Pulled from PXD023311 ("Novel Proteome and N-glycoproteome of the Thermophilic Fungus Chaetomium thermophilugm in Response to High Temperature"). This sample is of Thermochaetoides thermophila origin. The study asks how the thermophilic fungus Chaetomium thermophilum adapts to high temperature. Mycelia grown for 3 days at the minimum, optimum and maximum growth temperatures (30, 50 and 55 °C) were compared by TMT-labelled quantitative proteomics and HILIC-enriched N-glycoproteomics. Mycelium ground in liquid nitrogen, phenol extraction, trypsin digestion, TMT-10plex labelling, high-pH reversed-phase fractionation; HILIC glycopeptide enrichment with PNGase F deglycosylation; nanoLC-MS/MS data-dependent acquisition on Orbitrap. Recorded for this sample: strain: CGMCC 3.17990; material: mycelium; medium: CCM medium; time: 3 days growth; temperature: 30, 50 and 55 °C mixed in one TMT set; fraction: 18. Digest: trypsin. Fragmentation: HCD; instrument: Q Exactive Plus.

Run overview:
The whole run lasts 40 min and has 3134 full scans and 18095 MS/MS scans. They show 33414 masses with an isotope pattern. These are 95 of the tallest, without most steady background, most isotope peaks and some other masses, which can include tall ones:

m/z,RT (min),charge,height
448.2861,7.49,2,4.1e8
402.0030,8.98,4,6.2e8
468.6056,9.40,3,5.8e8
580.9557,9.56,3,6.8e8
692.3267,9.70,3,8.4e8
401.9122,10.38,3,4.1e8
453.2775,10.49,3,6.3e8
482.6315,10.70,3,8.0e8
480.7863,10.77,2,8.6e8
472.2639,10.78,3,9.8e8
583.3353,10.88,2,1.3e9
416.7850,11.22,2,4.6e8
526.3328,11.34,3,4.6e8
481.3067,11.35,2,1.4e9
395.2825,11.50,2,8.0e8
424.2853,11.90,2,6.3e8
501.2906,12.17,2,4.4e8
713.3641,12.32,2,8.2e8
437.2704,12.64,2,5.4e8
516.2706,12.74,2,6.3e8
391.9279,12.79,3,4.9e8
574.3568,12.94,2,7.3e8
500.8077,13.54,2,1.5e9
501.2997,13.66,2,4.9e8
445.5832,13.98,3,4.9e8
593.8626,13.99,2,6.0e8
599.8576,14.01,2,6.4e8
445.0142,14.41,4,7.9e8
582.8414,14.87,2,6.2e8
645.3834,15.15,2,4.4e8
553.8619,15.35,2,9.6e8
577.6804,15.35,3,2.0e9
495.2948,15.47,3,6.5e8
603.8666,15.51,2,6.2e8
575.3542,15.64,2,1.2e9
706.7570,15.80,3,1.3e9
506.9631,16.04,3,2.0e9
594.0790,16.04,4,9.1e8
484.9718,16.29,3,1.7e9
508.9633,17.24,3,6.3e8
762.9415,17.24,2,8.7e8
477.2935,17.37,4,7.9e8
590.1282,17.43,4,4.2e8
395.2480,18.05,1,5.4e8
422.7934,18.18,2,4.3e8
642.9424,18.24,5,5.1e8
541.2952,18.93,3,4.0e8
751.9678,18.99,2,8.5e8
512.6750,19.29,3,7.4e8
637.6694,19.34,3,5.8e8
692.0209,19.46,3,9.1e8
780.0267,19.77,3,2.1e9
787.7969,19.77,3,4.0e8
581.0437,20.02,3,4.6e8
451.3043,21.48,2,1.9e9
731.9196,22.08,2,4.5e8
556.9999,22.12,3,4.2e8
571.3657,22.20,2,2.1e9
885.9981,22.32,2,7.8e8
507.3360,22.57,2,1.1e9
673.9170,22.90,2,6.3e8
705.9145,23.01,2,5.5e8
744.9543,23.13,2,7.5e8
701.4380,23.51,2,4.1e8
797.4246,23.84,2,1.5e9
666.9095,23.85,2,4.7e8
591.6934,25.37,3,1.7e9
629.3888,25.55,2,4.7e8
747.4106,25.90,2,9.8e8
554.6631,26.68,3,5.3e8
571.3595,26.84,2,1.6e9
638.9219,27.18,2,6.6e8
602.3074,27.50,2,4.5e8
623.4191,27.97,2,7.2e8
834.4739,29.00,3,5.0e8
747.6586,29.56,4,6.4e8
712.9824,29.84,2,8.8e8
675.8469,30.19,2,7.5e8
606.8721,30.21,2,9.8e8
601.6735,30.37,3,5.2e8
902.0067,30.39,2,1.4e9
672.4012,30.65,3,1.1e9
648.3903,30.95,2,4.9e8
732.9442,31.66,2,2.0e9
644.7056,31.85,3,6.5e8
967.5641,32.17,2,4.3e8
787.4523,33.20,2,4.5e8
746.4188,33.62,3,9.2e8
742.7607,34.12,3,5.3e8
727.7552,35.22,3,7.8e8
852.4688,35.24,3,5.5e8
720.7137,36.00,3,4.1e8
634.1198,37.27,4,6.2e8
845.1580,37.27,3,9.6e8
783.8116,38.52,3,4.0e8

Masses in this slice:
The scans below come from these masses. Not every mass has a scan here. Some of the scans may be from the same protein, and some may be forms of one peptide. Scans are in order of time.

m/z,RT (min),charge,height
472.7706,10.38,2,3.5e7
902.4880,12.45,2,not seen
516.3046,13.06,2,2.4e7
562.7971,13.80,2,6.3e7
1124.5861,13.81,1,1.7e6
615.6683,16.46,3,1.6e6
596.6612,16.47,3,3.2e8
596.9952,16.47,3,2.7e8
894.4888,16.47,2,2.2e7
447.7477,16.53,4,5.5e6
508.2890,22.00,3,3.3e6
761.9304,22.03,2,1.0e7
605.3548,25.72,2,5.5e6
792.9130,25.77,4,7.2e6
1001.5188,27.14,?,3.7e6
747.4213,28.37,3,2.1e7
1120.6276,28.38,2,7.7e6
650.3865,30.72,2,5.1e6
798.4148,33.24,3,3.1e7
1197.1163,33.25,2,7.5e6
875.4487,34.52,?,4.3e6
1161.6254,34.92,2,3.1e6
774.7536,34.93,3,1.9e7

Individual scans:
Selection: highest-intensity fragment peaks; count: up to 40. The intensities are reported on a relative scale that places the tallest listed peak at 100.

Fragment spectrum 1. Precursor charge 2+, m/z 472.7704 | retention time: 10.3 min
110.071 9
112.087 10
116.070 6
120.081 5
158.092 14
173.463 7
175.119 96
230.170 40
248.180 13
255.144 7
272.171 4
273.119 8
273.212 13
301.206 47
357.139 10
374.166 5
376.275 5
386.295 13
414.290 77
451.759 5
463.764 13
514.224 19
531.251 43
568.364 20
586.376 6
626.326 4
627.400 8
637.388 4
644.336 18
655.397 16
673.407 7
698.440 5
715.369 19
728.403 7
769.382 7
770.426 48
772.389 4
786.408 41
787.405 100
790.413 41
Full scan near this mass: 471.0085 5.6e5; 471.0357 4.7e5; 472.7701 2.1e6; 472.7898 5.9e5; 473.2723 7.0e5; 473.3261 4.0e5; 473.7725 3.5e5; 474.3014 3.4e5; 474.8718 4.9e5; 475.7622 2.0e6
Proposed sequence: [+229.1629]-ALPGSDR (99%)
Protein: non-specific serine/threonine protein kinase (CTHT_0007940, G0RZX2, Chaetomium thermophilum)
Peak identities:
ion	m/z
y1	175.119
y5	531.251
y6	644.336
b1	301.206
b2	414.290
b4	568.364
b5	655.397
b6	770.426
y1-NH3	158.092
y2-NH3	273.119
y5-NH3	514.224
y6-H2O	626.326
b5-H2O	637.388
a1	273.212
a2	386.295
a5	627.400
precursor-H2O++	463.764
int. PGSD	357.139
imm(R-NH3)	112.087
whole tag	230.170

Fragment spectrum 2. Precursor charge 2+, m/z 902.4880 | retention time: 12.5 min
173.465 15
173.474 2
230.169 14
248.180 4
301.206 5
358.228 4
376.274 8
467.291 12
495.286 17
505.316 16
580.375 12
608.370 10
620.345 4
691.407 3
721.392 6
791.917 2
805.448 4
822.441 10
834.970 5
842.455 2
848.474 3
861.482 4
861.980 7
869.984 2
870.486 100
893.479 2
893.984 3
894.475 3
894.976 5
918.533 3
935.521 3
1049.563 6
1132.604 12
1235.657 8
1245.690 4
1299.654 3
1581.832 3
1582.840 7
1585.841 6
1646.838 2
Proposed sequence: [+229.1629]-AGHIM[+15.9949]NITTDEK[+229.1629] (99%)
Protein: Pyruvate kinase (CTHT_0017880, G0S2N6, Chaetomium thermophilum)
Peak identities:
ion	m/z
y1	376.274
y2	505.316
y3	620.345
y4	721.392
y5	822.441
y6	935.521
y7	1049.563
b1	301.206
b2	358.228
b3	495.286
b4	608.370
b10	1299.654
y8-CH4SO	1132.604
y9-CH4SO	1245.690
b5-CH4SO	691.407
b6-CH4SO	805.448
b7-CH4SO	918.533
b10-CH4SO	1235.657
a3	467.291
a4	580.375
precursor-CH4SO++	870.486
precursor-H2O++	893.479
whole tag	230.169
precursor-H2O++ isotope	893.984

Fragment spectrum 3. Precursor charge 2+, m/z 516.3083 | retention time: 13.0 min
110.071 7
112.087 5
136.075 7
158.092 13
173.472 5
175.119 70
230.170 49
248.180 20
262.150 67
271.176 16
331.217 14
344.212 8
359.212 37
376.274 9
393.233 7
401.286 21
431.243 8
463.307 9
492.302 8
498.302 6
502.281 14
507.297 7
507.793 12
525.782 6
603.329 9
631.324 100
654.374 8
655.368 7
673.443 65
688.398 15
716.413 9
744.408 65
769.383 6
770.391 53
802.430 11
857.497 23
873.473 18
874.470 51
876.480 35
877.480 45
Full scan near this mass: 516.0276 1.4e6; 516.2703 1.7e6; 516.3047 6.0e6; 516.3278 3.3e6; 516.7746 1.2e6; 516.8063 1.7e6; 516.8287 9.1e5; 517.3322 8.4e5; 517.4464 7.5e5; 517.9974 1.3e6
Proposed sequence: [+229.1629]-NSAEILR (90%)
Protein: Putative mitochondrial peroxiredoxin prx1 protein (CTHT_0047710, G0SAT5, Chaetomium thermophilum)
Peak identities:
ion	m/z
y1	175.119
y3	401.286
y6	688.398
b1	344.212
b2	431.243
b3	502.281
b4	631.324
b5	744.408
b6	857.497
y1-NH3	158.092
y2-NH3	271.176
a4	603.329
a5	716.413
precursor-H2O++	507.297
precursor-NH3++	507.793
imm(R-NH3)	112.087
whole tag	230.170

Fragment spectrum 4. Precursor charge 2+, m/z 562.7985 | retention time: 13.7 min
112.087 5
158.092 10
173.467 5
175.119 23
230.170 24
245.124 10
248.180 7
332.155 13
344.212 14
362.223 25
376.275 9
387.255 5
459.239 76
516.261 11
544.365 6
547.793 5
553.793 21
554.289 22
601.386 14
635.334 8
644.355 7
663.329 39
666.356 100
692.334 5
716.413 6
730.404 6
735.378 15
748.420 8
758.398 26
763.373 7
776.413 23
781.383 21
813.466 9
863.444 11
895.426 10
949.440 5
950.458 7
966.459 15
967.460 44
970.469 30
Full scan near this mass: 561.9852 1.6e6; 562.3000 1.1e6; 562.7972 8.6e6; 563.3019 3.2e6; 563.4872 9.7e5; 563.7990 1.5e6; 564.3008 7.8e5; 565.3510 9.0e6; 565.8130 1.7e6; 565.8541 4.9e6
Proposed sequence: [+229.1629]-NN[+0.9840]GFISSR (99%)
Protein: Pyruvate kinase (CTHT_0017880, G0S2N6, Chaetomium thermophilum)
Peak identities:
ion	m/z
y1	175.119
y6	666.356
y7	781.383
b1	344.212
b2	459.239
b3	516.261
b4	663.329
b5	776.413
b6	863.444
y1-NH3	158.092
y2-NH3	245.124
y3-NH3	332.155
y7-H2O	763.373
b5-H2O	758.398
a4	635.334
a5	748.420
precursor-H2O++	553.793
precursor-NH3++	554.289
imm(R-NH3)	112.087
whole tag	230.170

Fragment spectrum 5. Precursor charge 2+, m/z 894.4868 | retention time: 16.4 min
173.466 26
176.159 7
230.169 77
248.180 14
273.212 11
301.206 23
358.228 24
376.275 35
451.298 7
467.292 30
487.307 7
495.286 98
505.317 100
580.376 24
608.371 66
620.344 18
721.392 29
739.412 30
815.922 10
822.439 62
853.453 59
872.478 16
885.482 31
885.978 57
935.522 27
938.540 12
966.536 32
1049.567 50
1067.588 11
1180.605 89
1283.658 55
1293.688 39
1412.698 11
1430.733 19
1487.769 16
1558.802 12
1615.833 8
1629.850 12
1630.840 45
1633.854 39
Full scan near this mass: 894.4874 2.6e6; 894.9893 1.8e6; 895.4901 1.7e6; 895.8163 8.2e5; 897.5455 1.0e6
Relative to scan 2, this peptide measures about 16.00 Da lighter. Recurring here: that scan's b4, y1, y2, y3, y4, y5, y6 and y7. Shifted by that mass: scan 2's b10 to 1283.658.
Proposed sequence: [+229.1629]-AGHIMNITTDEK[+229.1629] (99%)
Protein: Pyruvate kinase (CTHT_0017880, G0S2N6, Chaetomium thermophilum)
Peak identities:
ion	m/z
y1	376.275
y2	505.317
y3	620.344
y4	721.392
y5	822.439
y6	935.522
y7	1049.567
y8	1180.605
y9	1293.688
y11	1487.769
b1	301.206
b2	358.228
b3	495.286
b4	608.371
b5	739.412
b6	853.453
b7	966.536
b8	1067.588
b10	1283.658
b11	1412.698
y2-H2O	487.307
a1	273.212
a3	467.292
a4	580.376
a7	938.540
precursor-H2O++	885.482
precursor-NH3++	885.978
whole tag	230.169

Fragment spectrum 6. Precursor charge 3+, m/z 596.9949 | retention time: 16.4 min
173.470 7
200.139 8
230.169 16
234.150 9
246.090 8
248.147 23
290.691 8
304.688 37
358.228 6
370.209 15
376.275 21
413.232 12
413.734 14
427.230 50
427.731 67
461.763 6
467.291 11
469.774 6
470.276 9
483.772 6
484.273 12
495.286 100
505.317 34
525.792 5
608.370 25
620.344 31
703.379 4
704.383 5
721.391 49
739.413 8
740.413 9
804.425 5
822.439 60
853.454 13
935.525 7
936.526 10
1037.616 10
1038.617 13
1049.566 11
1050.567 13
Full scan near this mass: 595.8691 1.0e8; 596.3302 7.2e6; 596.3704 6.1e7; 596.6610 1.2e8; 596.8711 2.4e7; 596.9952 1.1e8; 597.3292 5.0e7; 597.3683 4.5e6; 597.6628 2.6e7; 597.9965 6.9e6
Proposed sequence: [+229.1629]-AGHIMNITTDEK[+229.1629] at M+1 (99%)
Protein: Pyruvate kinase (CTHT_0017880, G0S2N6, Chaetomium thermophilum)
Peak identities:
ion	m/z
y1	376.275
y2	505.317
y3	620.344
y4	721.391
y5	822.439
y6	935.525
y7	1049.566
b2	358.228
b3	495.286
b3++	248.147
b4	608.370
b4++	304.688
b5	739.413
b5++	370.209
b6	853.454
b6++	427.230
b7++	483.772
y4-H2O	703.379
y5-H2O	804.425
b8-NH3	1050.567
a3	467.291
int. MN	246.090
whole tag	230.169
b6++ isotope	427.731
b7++ isotope	484.273
y4-H2O isotope	704.383
b5 isotope	740.413
y6 isotope	936.526

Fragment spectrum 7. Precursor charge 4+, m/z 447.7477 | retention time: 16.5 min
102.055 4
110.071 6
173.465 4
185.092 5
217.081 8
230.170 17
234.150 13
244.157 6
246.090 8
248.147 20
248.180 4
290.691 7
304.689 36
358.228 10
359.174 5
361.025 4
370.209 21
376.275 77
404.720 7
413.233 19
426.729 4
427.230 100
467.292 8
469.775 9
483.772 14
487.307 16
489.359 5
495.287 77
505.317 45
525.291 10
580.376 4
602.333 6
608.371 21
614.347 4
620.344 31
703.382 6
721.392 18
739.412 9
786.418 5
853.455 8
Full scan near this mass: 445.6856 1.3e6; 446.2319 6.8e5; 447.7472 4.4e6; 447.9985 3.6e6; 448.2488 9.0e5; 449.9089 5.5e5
Same neutral mass as scan 5, at another charge and at about the same time. The peaks in common include that scan's b3, b4, b5, b6, y1, y2, y3 and y4.
Proposed sequence: [+229.1629]-AGHIMNITTDEK[+229.1629] (99%)
Protein: Pyruvate kinase (CTHT_0017880, G0S2N6, Chaetomium thermophilum)
Peak identities:
ion	m/z
y1	376.275
y2	505.317
y3	620.344
y4	721.392
y7++	525.291
b2	358.228
b3	495.287
b3++	248.147
b4	608.371
b4++	304.689
b5	739.412
b5++	370.209
b6	853.455
b6++	427.230
b7++	483.772
y2-H2O	487.307
y2-H2O++	244.157
y3-H2O	602.333
y4-H2O	703.382
a3	467.292
a4	580.376
int. TD	217.081
int. MN	246.090
int. IMN	359.174
imm(E)	102.055
imm(H)	110.071
whole tag	230.170

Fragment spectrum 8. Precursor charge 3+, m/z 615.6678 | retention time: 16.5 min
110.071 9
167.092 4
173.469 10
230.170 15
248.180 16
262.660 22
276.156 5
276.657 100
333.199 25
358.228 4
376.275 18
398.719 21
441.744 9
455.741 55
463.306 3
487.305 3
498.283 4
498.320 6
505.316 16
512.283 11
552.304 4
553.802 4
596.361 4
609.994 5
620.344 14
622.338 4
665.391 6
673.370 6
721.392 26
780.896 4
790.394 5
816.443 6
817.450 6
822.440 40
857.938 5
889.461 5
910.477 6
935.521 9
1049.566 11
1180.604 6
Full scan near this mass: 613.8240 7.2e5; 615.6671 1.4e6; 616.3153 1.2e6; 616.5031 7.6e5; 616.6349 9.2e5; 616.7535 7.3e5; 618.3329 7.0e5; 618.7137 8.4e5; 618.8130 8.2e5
Compared with scan 7, this peptide measures about 57.02 Da heavier. The peaks in common include scan 7's b2, y1, y2, y3 and y4. Shifted by that mass, divided by the ion's charge: that scan's b3 to 552.304, b3++ to 276.657, b4 to 665.391, b4++ to 333.199, b5++ to 398.719.
Proposed sequence: [+229.1629]-AGH[+57.0215]IMNITTDEK[+229.1629] (75%)
Protein: Pyruvate kinase (CTHT_0017880, G0S2N6, Chaetomium thermophilum), if the peptide is right
Peak identities:
ion	m/z
y1	376.275
y2	505.316
y3	620.344
y4	721.392
y5	822.440
y6	935.521
y7	1049.566
y8	1180.604
b2	358.228
b3	552.304
b3++	276.657
b4	665.391
b4++	333.199
b5++	398.719
b6	910.477
b6++	455.741
b7++	512.283
y2-H2O	487.305
b8-H2O++	553.802
precursor-NH3+++	609.994
imm(H)	110.071
whole tag	230.170

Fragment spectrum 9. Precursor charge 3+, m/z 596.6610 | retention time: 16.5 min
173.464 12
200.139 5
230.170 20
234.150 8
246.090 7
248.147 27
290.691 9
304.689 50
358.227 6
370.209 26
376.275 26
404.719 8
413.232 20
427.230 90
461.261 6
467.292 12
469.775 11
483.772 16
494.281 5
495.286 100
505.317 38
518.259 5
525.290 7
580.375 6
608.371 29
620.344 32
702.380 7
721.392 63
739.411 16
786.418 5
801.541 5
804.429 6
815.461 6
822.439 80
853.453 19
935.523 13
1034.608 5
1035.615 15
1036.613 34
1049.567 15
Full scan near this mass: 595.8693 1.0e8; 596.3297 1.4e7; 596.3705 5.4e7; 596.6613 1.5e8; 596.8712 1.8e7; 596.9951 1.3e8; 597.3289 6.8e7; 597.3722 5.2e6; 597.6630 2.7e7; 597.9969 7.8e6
The same neutral mass as scan 7, at another charge and at about the same time. The peaks in common include that scan's b6, b6++, b7++, y1, y2, y3, y4 and y7++.
Proposed sequence: [+229.1629]-AGHIMNITTDEK[+229.1629] (99%)
Protein: Pyruvate kinase (CTHT_0017880, G0S2N6, Chaetomium thermophilum)
Peak identities:
ion	m/z
y1	376.275
y2	505.317
y3	620.344
y4	721.392
y5	822.439
y6	935.523
y7	1049.567
y7++	525.290
b2	358.227
b3	495.286
b3++	248.147
b4	608.371
b4++	304.689
b5	739.411
b5++	370.209
b6	853.453
b6++	427.230
b7++	483.772
y5-H2O	804.429
a3	467.292
a4	580.375
int. MN	246.090
whole tag	230.170

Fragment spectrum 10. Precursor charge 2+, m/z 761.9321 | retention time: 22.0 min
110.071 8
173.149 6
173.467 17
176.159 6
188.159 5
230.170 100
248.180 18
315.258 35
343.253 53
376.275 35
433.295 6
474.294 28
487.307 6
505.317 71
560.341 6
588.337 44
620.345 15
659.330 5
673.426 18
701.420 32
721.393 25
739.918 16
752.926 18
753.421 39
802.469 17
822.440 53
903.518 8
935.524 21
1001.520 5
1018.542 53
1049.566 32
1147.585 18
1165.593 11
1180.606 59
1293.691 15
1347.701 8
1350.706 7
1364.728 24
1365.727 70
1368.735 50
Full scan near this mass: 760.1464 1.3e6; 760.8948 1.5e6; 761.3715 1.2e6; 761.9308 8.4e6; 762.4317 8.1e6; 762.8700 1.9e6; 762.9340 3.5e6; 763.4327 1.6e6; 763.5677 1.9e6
Relative to scan 5, the neutral mass is about 265.11 Da lighter. Recurring here: scan 5's y1, y2, y3, y4, y5, y6, y7 and y8. Moved by the same mass: that scan's b4 to 343.253 (b1 here), b5 to 474.294 (b2 here), b6 to 588.337 (b3 here), b7 to 701.420 (b4 here), b8 to 802.469 (b5 here).
Proposed sequence: [+229.1629]-IMNITTDEK[+229.1629] (99%)
Protein: Pyruvate kinase (CTHT_0017880, G0S2N6, Chaetomium thermophilum)
Peak identities:
ion	m/z
y1	376.275
y2	505.317
y3	620.345
y4	721.393
y5	822.440
y6	935.524
y7	1049.566
y8	1180.606
b1	343.253
b2	474.294
b3	588.337
b4	701.420
b5	802.469
b6	903.518
b7	1018.542
b8	1147.585
y2-H2O	487.307
b7-NH3	1001.520
a1	315.258
a3	560.341
a4	673.426
precursor-H2O++	752.926
precursor-NH3++	753.421
whole tag	230.170

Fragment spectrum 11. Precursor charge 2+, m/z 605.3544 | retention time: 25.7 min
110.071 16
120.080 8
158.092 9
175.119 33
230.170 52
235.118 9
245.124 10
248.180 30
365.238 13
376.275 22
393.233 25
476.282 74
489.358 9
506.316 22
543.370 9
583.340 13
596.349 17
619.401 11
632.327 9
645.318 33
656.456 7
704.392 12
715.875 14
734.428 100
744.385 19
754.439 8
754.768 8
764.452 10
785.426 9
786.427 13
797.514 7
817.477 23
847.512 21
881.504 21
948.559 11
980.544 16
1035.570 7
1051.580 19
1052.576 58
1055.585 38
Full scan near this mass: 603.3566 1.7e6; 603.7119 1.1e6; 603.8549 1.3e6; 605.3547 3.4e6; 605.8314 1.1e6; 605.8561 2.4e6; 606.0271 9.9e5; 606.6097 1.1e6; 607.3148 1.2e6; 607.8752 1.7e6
Proposed sequence: [+229.1629]-YIIDLTSR (99%)
Protein: Xylanolytic transcriptional activator regulatory domain-containing protein (CTHT_0031030, G0S480, Chaetomium thermophilum)
Peak identities:
ion	m/z
y1	175.119
y4	476.282
y6	704.392
y7	817.477
b1	393.233
b2	506.316
b3	619.401
b4	734.428
b5	847.512
b6	948.559
y1-NH3	158.092
y2-NH3	245.124
a1	365.238
precursor-H2O++	596.349
whole tag	230.170

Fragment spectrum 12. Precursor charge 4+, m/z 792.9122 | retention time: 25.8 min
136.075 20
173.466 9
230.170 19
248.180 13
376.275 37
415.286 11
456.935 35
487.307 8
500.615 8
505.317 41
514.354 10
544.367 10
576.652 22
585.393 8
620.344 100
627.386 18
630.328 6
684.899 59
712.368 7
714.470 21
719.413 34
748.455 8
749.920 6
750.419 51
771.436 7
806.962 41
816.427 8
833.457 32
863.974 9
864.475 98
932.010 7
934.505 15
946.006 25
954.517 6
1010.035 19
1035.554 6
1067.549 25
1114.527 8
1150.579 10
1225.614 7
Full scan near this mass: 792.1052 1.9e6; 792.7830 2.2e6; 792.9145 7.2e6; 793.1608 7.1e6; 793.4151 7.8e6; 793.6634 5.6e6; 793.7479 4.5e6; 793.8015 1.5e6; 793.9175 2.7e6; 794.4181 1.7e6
Proposed sequence: no peptide assigned

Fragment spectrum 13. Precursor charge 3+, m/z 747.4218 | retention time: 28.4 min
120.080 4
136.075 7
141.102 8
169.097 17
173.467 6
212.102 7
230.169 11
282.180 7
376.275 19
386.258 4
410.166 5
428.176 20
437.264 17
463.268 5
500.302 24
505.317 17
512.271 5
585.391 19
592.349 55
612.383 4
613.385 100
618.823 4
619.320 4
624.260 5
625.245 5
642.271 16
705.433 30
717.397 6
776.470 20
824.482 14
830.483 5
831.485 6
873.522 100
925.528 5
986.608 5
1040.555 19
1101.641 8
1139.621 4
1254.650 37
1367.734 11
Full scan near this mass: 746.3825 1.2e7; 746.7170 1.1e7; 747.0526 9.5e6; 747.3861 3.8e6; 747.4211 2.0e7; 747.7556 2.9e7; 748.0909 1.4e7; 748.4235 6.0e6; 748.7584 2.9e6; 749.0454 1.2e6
Proposed sequence: [+229.1629]-GVNLPNTDVDLPALSEK[+229.1629] (99%)
Protein: Pyruvate kinase (CTHT_0017880, G0S2N6, Chaetomium thermophilum)
Peak identities:
ion	m/z
y1	376.275
y2	505.317
y3	592.349
y4	705.433
y5	776.470
y6	873.522
y6++	437.264
y7	986.608
y8	1101.641
b2	386.258
b3	500.302
b4	613.385
b6	824.482
b7	925.528
b8	1040.555
b9	1139.621
b10	1254.650
b11	1367.734
a4	585.391
int. PA-CO	141.102
int. PA	169.097
int. PN	212.102
int. LPA	282.180
int. PNTD	428.176
int. PNTDVD	642.271
whole tag	230.169

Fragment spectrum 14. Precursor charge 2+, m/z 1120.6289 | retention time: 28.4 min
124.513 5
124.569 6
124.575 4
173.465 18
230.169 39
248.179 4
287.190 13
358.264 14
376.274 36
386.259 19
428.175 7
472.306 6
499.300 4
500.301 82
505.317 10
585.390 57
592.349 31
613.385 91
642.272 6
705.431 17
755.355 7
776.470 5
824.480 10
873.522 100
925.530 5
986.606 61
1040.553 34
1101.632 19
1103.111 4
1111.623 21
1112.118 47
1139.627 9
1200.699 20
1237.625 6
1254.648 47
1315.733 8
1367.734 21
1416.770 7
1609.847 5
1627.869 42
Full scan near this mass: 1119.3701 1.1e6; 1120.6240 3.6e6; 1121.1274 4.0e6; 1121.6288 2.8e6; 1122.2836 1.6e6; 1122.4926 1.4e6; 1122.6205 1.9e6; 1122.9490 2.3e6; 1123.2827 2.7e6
The same neutral mass as scan 13, in a different charge state and at about the same time. Shared peaks include that scan's y1, y2, y3, y4, y5, y6, y7 and y8.
Proposed sequence: [+229.1629]-GVNLPNTDVDLPALSEK[+229.1629] (99%)
Protein: Pyruvate kinase (CTHT_0017880, G0S2N6, Chaetomium thermophilum)
Peak identities:
ion	m/z
y1	376.274
y2	505.317
y3	592.349
y4	705.431
y5	776.470
y6	873.522
y7	986.606
y8	1101.632
y9	1200.699
y10	1315.733
y11	1416.770
y13	1627.869
b1	287.190
b2	386.259
b3	500.301
b4	613.385
b6	824.480
b7	925.530
b8	1040.553
b9	1139.627
b10	1254.648
b11	1367.734
y13-H2O	1609.847
b10-NH3	1237.625
a2	358.264
a3	472.306
a4	585.390
precursor-H2O++	1111.623
precursor-NH3++	1112.118
int. PNTD	428.175
int. PNTDVD	642.272
whole tag	230.169

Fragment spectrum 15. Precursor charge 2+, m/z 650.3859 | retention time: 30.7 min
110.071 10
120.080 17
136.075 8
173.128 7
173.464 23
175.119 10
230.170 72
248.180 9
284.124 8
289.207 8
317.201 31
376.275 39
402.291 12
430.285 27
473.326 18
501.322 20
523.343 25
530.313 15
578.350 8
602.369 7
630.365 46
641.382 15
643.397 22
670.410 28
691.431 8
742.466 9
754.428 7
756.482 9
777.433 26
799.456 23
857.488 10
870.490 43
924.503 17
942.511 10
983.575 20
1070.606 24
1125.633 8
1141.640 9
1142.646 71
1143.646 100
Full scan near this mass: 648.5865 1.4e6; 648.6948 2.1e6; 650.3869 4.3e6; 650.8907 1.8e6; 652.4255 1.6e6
Proposed sequence: [+229.1629]-SIAEFFK[+229.1629] (99%)
Protein: alkaline phosphatase (CTHT_0029330, G0S845, Chaetomium thermophilum)
Peak identities:
ion	m/z
y1	376.275
y2	523.343
y3	670.410
y4	799.456
y5	870.490
y6	983.575
b1	317.201
b2	430.285
b3	501.322
b4	630.365
b5	777.433
b6	924.503
a1	289.207
a2	402.291
a3	473.326
a4	602.369
precursor-H2O++	641.382
imm(F)	120.080
whole tag	230.170

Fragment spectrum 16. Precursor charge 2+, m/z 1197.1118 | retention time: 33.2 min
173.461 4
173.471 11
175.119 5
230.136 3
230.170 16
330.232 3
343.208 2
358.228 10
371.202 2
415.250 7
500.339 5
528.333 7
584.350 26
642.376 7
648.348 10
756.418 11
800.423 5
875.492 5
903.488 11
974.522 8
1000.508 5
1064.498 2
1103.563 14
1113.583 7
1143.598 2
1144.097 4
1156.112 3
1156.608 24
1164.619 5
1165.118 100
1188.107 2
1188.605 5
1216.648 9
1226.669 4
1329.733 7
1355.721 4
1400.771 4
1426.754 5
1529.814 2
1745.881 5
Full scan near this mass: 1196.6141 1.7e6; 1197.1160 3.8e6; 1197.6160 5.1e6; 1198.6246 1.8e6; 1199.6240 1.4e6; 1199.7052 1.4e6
Proposed sequence: [+229.1629]-QGLNNFAEILAETDGVM[+15.9949]VAR (90%)
Protein: Pyruvate kinase (CTHT_0017880, G0S2N6, Chaetomium thermophilum)
Peak identities:
ion	m/z
y1	175.119
y6	648.348
y10	1064.498
b1	358.228
b2	415.250
b3	528.333
b4	642.376
b5	756.418
b6	903.488
b7	974.522
b8	1103.563
b9	1216.648
b10	1329.733
b11	1400.771
b12	1529.814
b14	1745.881
y6-CH4SO	584.350
y8-CH4SO	800.423
y10-CH4SO	1000.508
y11-CH4SO	1113.583
y12-CH4SO	1226.669
y13-CH4SO	1355.721
y14-CH4SO	1426.754
a1	330.232
a3	500.339
a6	875.492
precursor-CH4SO++	1165.118
precursor-H2O++	1188.107
precursor-NH3++	1188.605
whole tag	230.170

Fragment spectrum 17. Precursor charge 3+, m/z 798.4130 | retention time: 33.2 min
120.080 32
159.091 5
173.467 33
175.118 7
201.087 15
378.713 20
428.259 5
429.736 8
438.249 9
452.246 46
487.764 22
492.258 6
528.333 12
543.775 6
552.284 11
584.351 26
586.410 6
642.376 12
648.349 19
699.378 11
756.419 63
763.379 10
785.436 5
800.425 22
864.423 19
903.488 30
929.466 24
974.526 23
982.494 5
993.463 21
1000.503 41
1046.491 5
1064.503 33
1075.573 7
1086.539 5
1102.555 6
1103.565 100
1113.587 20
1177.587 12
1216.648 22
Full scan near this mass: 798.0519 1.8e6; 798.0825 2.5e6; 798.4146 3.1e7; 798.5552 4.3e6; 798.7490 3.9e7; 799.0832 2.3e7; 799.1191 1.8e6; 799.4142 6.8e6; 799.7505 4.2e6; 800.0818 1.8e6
The same neutral mass as scan 16, in a different charge state and at about the same time. The peaks in common include that scan's b5, b6, b7, b8, b9, y1, y6 and y10.
Proposed sequence: [+229.1629]-QGLNNFAEILAETDGVM[+15.9949]VAR (99%)
Protein: Pyruvate kinase (CTHT_0017880, G0S2N6, Chaetomium thermophilum)
Peak identities:
ion	m/z
y1	175.118
y4	492.258
y6	648.349
y7	763.379
y8	864.423
y9	993.463
y10	1064.503
y11	1177.587
b3	528.333
b4	642.376
b5	756.419
b6	903.488
b7	974.526
b8	1103.565
b9	1216.648
y4-CH4SO	428.259
y6-CH4SO	584.351
y7-CH4SO	699.378
y8-CH4SO	800.425
y9-CH4SO	929.466
y10-CH4SO	1000.503
y10-H2O	1046.491
y11-CH4SO	1113.587
b8-NH3	1086.539
a8	1075.573
int. AE	201.087
imm(F)	120.080

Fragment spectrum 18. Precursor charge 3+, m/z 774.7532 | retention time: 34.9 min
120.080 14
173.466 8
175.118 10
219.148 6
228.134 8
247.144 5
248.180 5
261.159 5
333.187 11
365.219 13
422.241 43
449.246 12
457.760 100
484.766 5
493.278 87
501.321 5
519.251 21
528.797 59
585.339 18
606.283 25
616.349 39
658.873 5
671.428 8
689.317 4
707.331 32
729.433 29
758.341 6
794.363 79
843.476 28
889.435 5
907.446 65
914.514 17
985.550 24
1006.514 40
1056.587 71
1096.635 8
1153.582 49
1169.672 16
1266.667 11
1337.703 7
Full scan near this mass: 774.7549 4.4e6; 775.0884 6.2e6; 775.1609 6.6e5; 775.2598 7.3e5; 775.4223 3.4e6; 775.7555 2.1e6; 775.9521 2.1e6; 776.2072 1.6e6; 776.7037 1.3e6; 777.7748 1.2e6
Proposed sequence: [+229.1629]-ASLDLNAAAIFVLSTSGESAR (99%)
Protein: Pyruvate kinase (CTHT_0017880, G0S2N6, Chaetomium thermophilum)
Peak identities:
ion	m/z
y1	175.118
y3	333.187
y5	519.251
y6	606.283
y7	707.331
y8	794.363
y9	907.446
y10	1006.514
y11	1153.582
y12	1266.667
y13	1337.703
b3	501.321
b4	616.349
b5	729.433
b6	843.476
b7	914.514
b8	985.550
b9	1056.587
b10	1169.672
y7-H2O	689.317
y9-H2O	889.435
int. FV-CO	219.148
int. LN	228.134
int. FV	247.144
int. IF	261.159
imm(F)	120.080

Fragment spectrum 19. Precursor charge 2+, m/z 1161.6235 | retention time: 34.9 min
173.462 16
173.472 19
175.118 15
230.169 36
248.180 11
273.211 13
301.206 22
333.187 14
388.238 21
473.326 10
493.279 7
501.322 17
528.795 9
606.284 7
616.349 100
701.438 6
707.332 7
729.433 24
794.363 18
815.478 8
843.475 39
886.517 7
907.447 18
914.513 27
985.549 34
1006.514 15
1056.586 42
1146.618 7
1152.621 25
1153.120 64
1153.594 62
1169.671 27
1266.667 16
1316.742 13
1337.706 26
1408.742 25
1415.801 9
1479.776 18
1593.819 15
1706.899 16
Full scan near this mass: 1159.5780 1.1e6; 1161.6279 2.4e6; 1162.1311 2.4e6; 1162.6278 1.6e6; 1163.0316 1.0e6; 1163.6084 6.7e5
Same neutral mass as scan 18, in a different charge state and at about the same time. Shared peaks include scan 18's y3, y6, y7, y8, y9, y10, y12 and y13.
Proposed sequence: [+229.1629]-ASLDLNAAAIFVLSTSGESAR (99%)
Protein: Pyruvate kinase (CTHT_0017880, G0S2N6, Chaetomium thermophilum)
Peak identities:
ion	m/z
y1	175.118
y3	333.187
y6	606.284
y7	707.332
y8	794.363
y9	907.447
y10	1006.514
y12	1266.667
y13	1337.706
y14	1408.742
y15	1479.776
y16	1593.819
y17	1706.899
b1	301.206
b2	388.238
b3	501.322
b4	616.349
b5	729.433
b6	843.475
b7	914.513
b8	985.549
b9	1056.586
b10	1169.671
b11	1316.742
b12	1415.801
a1	273.211
a3	473.326
a5	701.438
a6	815.478
a7	886.517
precursor-H2O++	1152.621
precursor-NH3++	1153.120
whole tag	230.169

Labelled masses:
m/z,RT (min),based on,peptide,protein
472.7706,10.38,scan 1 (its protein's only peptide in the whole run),[+229.1629]-ALPGSDR,non-specific serine/threonine protein kinase (G0RZX2) (rests on one peptide)
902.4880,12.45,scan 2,[+229.1629]-AGHIM[+15.9949]NITTDEK[+229.1629],Pyruvate kinase (G0S2N6)
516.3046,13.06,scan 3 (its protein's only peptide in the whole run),[+229.1629]-NSAEILR,Putative mitochondrial peroxiredoxin prx1 protein (G0SAT5) (rests on one peptide)
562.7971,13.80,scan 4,[+229.1629]-NN[+0.9840]GFISSR,Pyruvate kinase (G0S2N6)
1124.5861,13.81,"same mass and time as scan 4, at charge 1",[+229.1629]-NN[+0.9840]GFISSR,Pyruvate kinase (G0S2N6)
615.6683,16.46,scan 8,[+229.1629]-AGH[+57.0215]IMNITTDEK[+229.1629] (uncertain),"Pyruvate kinase (G0S2N6), if the peptide is right"
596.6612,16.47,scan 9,[+229.1629]-AGHIMNITTDEK[+229.1629],Pyruvate kinase (G0S2N6)
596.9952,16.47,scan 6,[+229.1629]-AGHIMNITTDEK[+229.1629] at M+1,Pyruvate kinase (G0S2N6)
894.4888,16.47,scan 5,[+229.1629]-AGHIMNITTDEK[+229.1629],Pyruvate kinase (G0S2N6)
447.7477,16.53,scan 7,[+229.1629]-AGHIMNITTDEK[+229.1629],Pyruvate kinase (G0S2N6)
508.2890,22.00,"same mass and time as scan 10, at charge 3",[+229.1629]-IMNITTDEK[+229.1629],Pyruvate kinase (G0S2N6)
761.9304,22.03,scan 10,[+229.1629]-IMNITTDEK[+229.1629],Pyruvate kinase (G0S2N6)
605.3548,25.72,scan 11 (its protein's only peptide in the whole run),[+229.1629]-YIIDLTSR,Xylanolytic transcriptional activator regulatory domain-containing protein (G0S480) (rests on one peptide)
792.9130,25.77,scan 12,not assigned,-
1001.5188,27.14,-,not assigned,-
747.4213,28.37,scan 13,[+229.1629]-GVNLPNTDVDLPALSEK[+229.1629],Pyruvate kinase (G0S2N6)
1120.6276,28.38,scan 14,[+229.1629]-GVNLPNTDVDLPALSEK[+229.1629],Pyruvate kinase (G0S2N6)
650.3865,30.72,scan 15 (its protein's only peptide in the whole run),[+229.1629]-SIAEFFK[+229.1629],alkaline phosphatase (G0S845) (rests on one peptide)
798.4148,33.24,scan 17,[+229.1629]-QGLNNFAEILAETDGVM[+15.9949]VAR,Pyruvate kinase (G0S2N6)
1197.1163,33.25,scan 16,[+229.1629]-QGLNNFAEILAETDGVM[+15.9949]VAR,Pyruvate kinase (G0S2N6)
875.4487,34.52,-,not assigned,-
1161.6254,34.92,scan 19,[+229.1629]-ASLDLNAAAIFVLSTSGESAR,Pyruvate kinase (G0S2N6)
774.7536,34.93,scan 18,[+229.1629]-ASLDLNAAAIFVLSTSGESAR,Pyruvate kinase (G0S2N6)

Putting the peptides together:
- Scans 2, 4, 5, 6, 7, 9, 10, 13, 14, 16, 17, 18 and 19: 6 peptides of Pyruvate kinase (CTHT_0017880, G0S2N6, Chaetomium thermophilum). These scans cover residues 118-129, 182-189, 191-207, 258-277 and 402-422 of its 528 residues. Scan 8 may belong here too.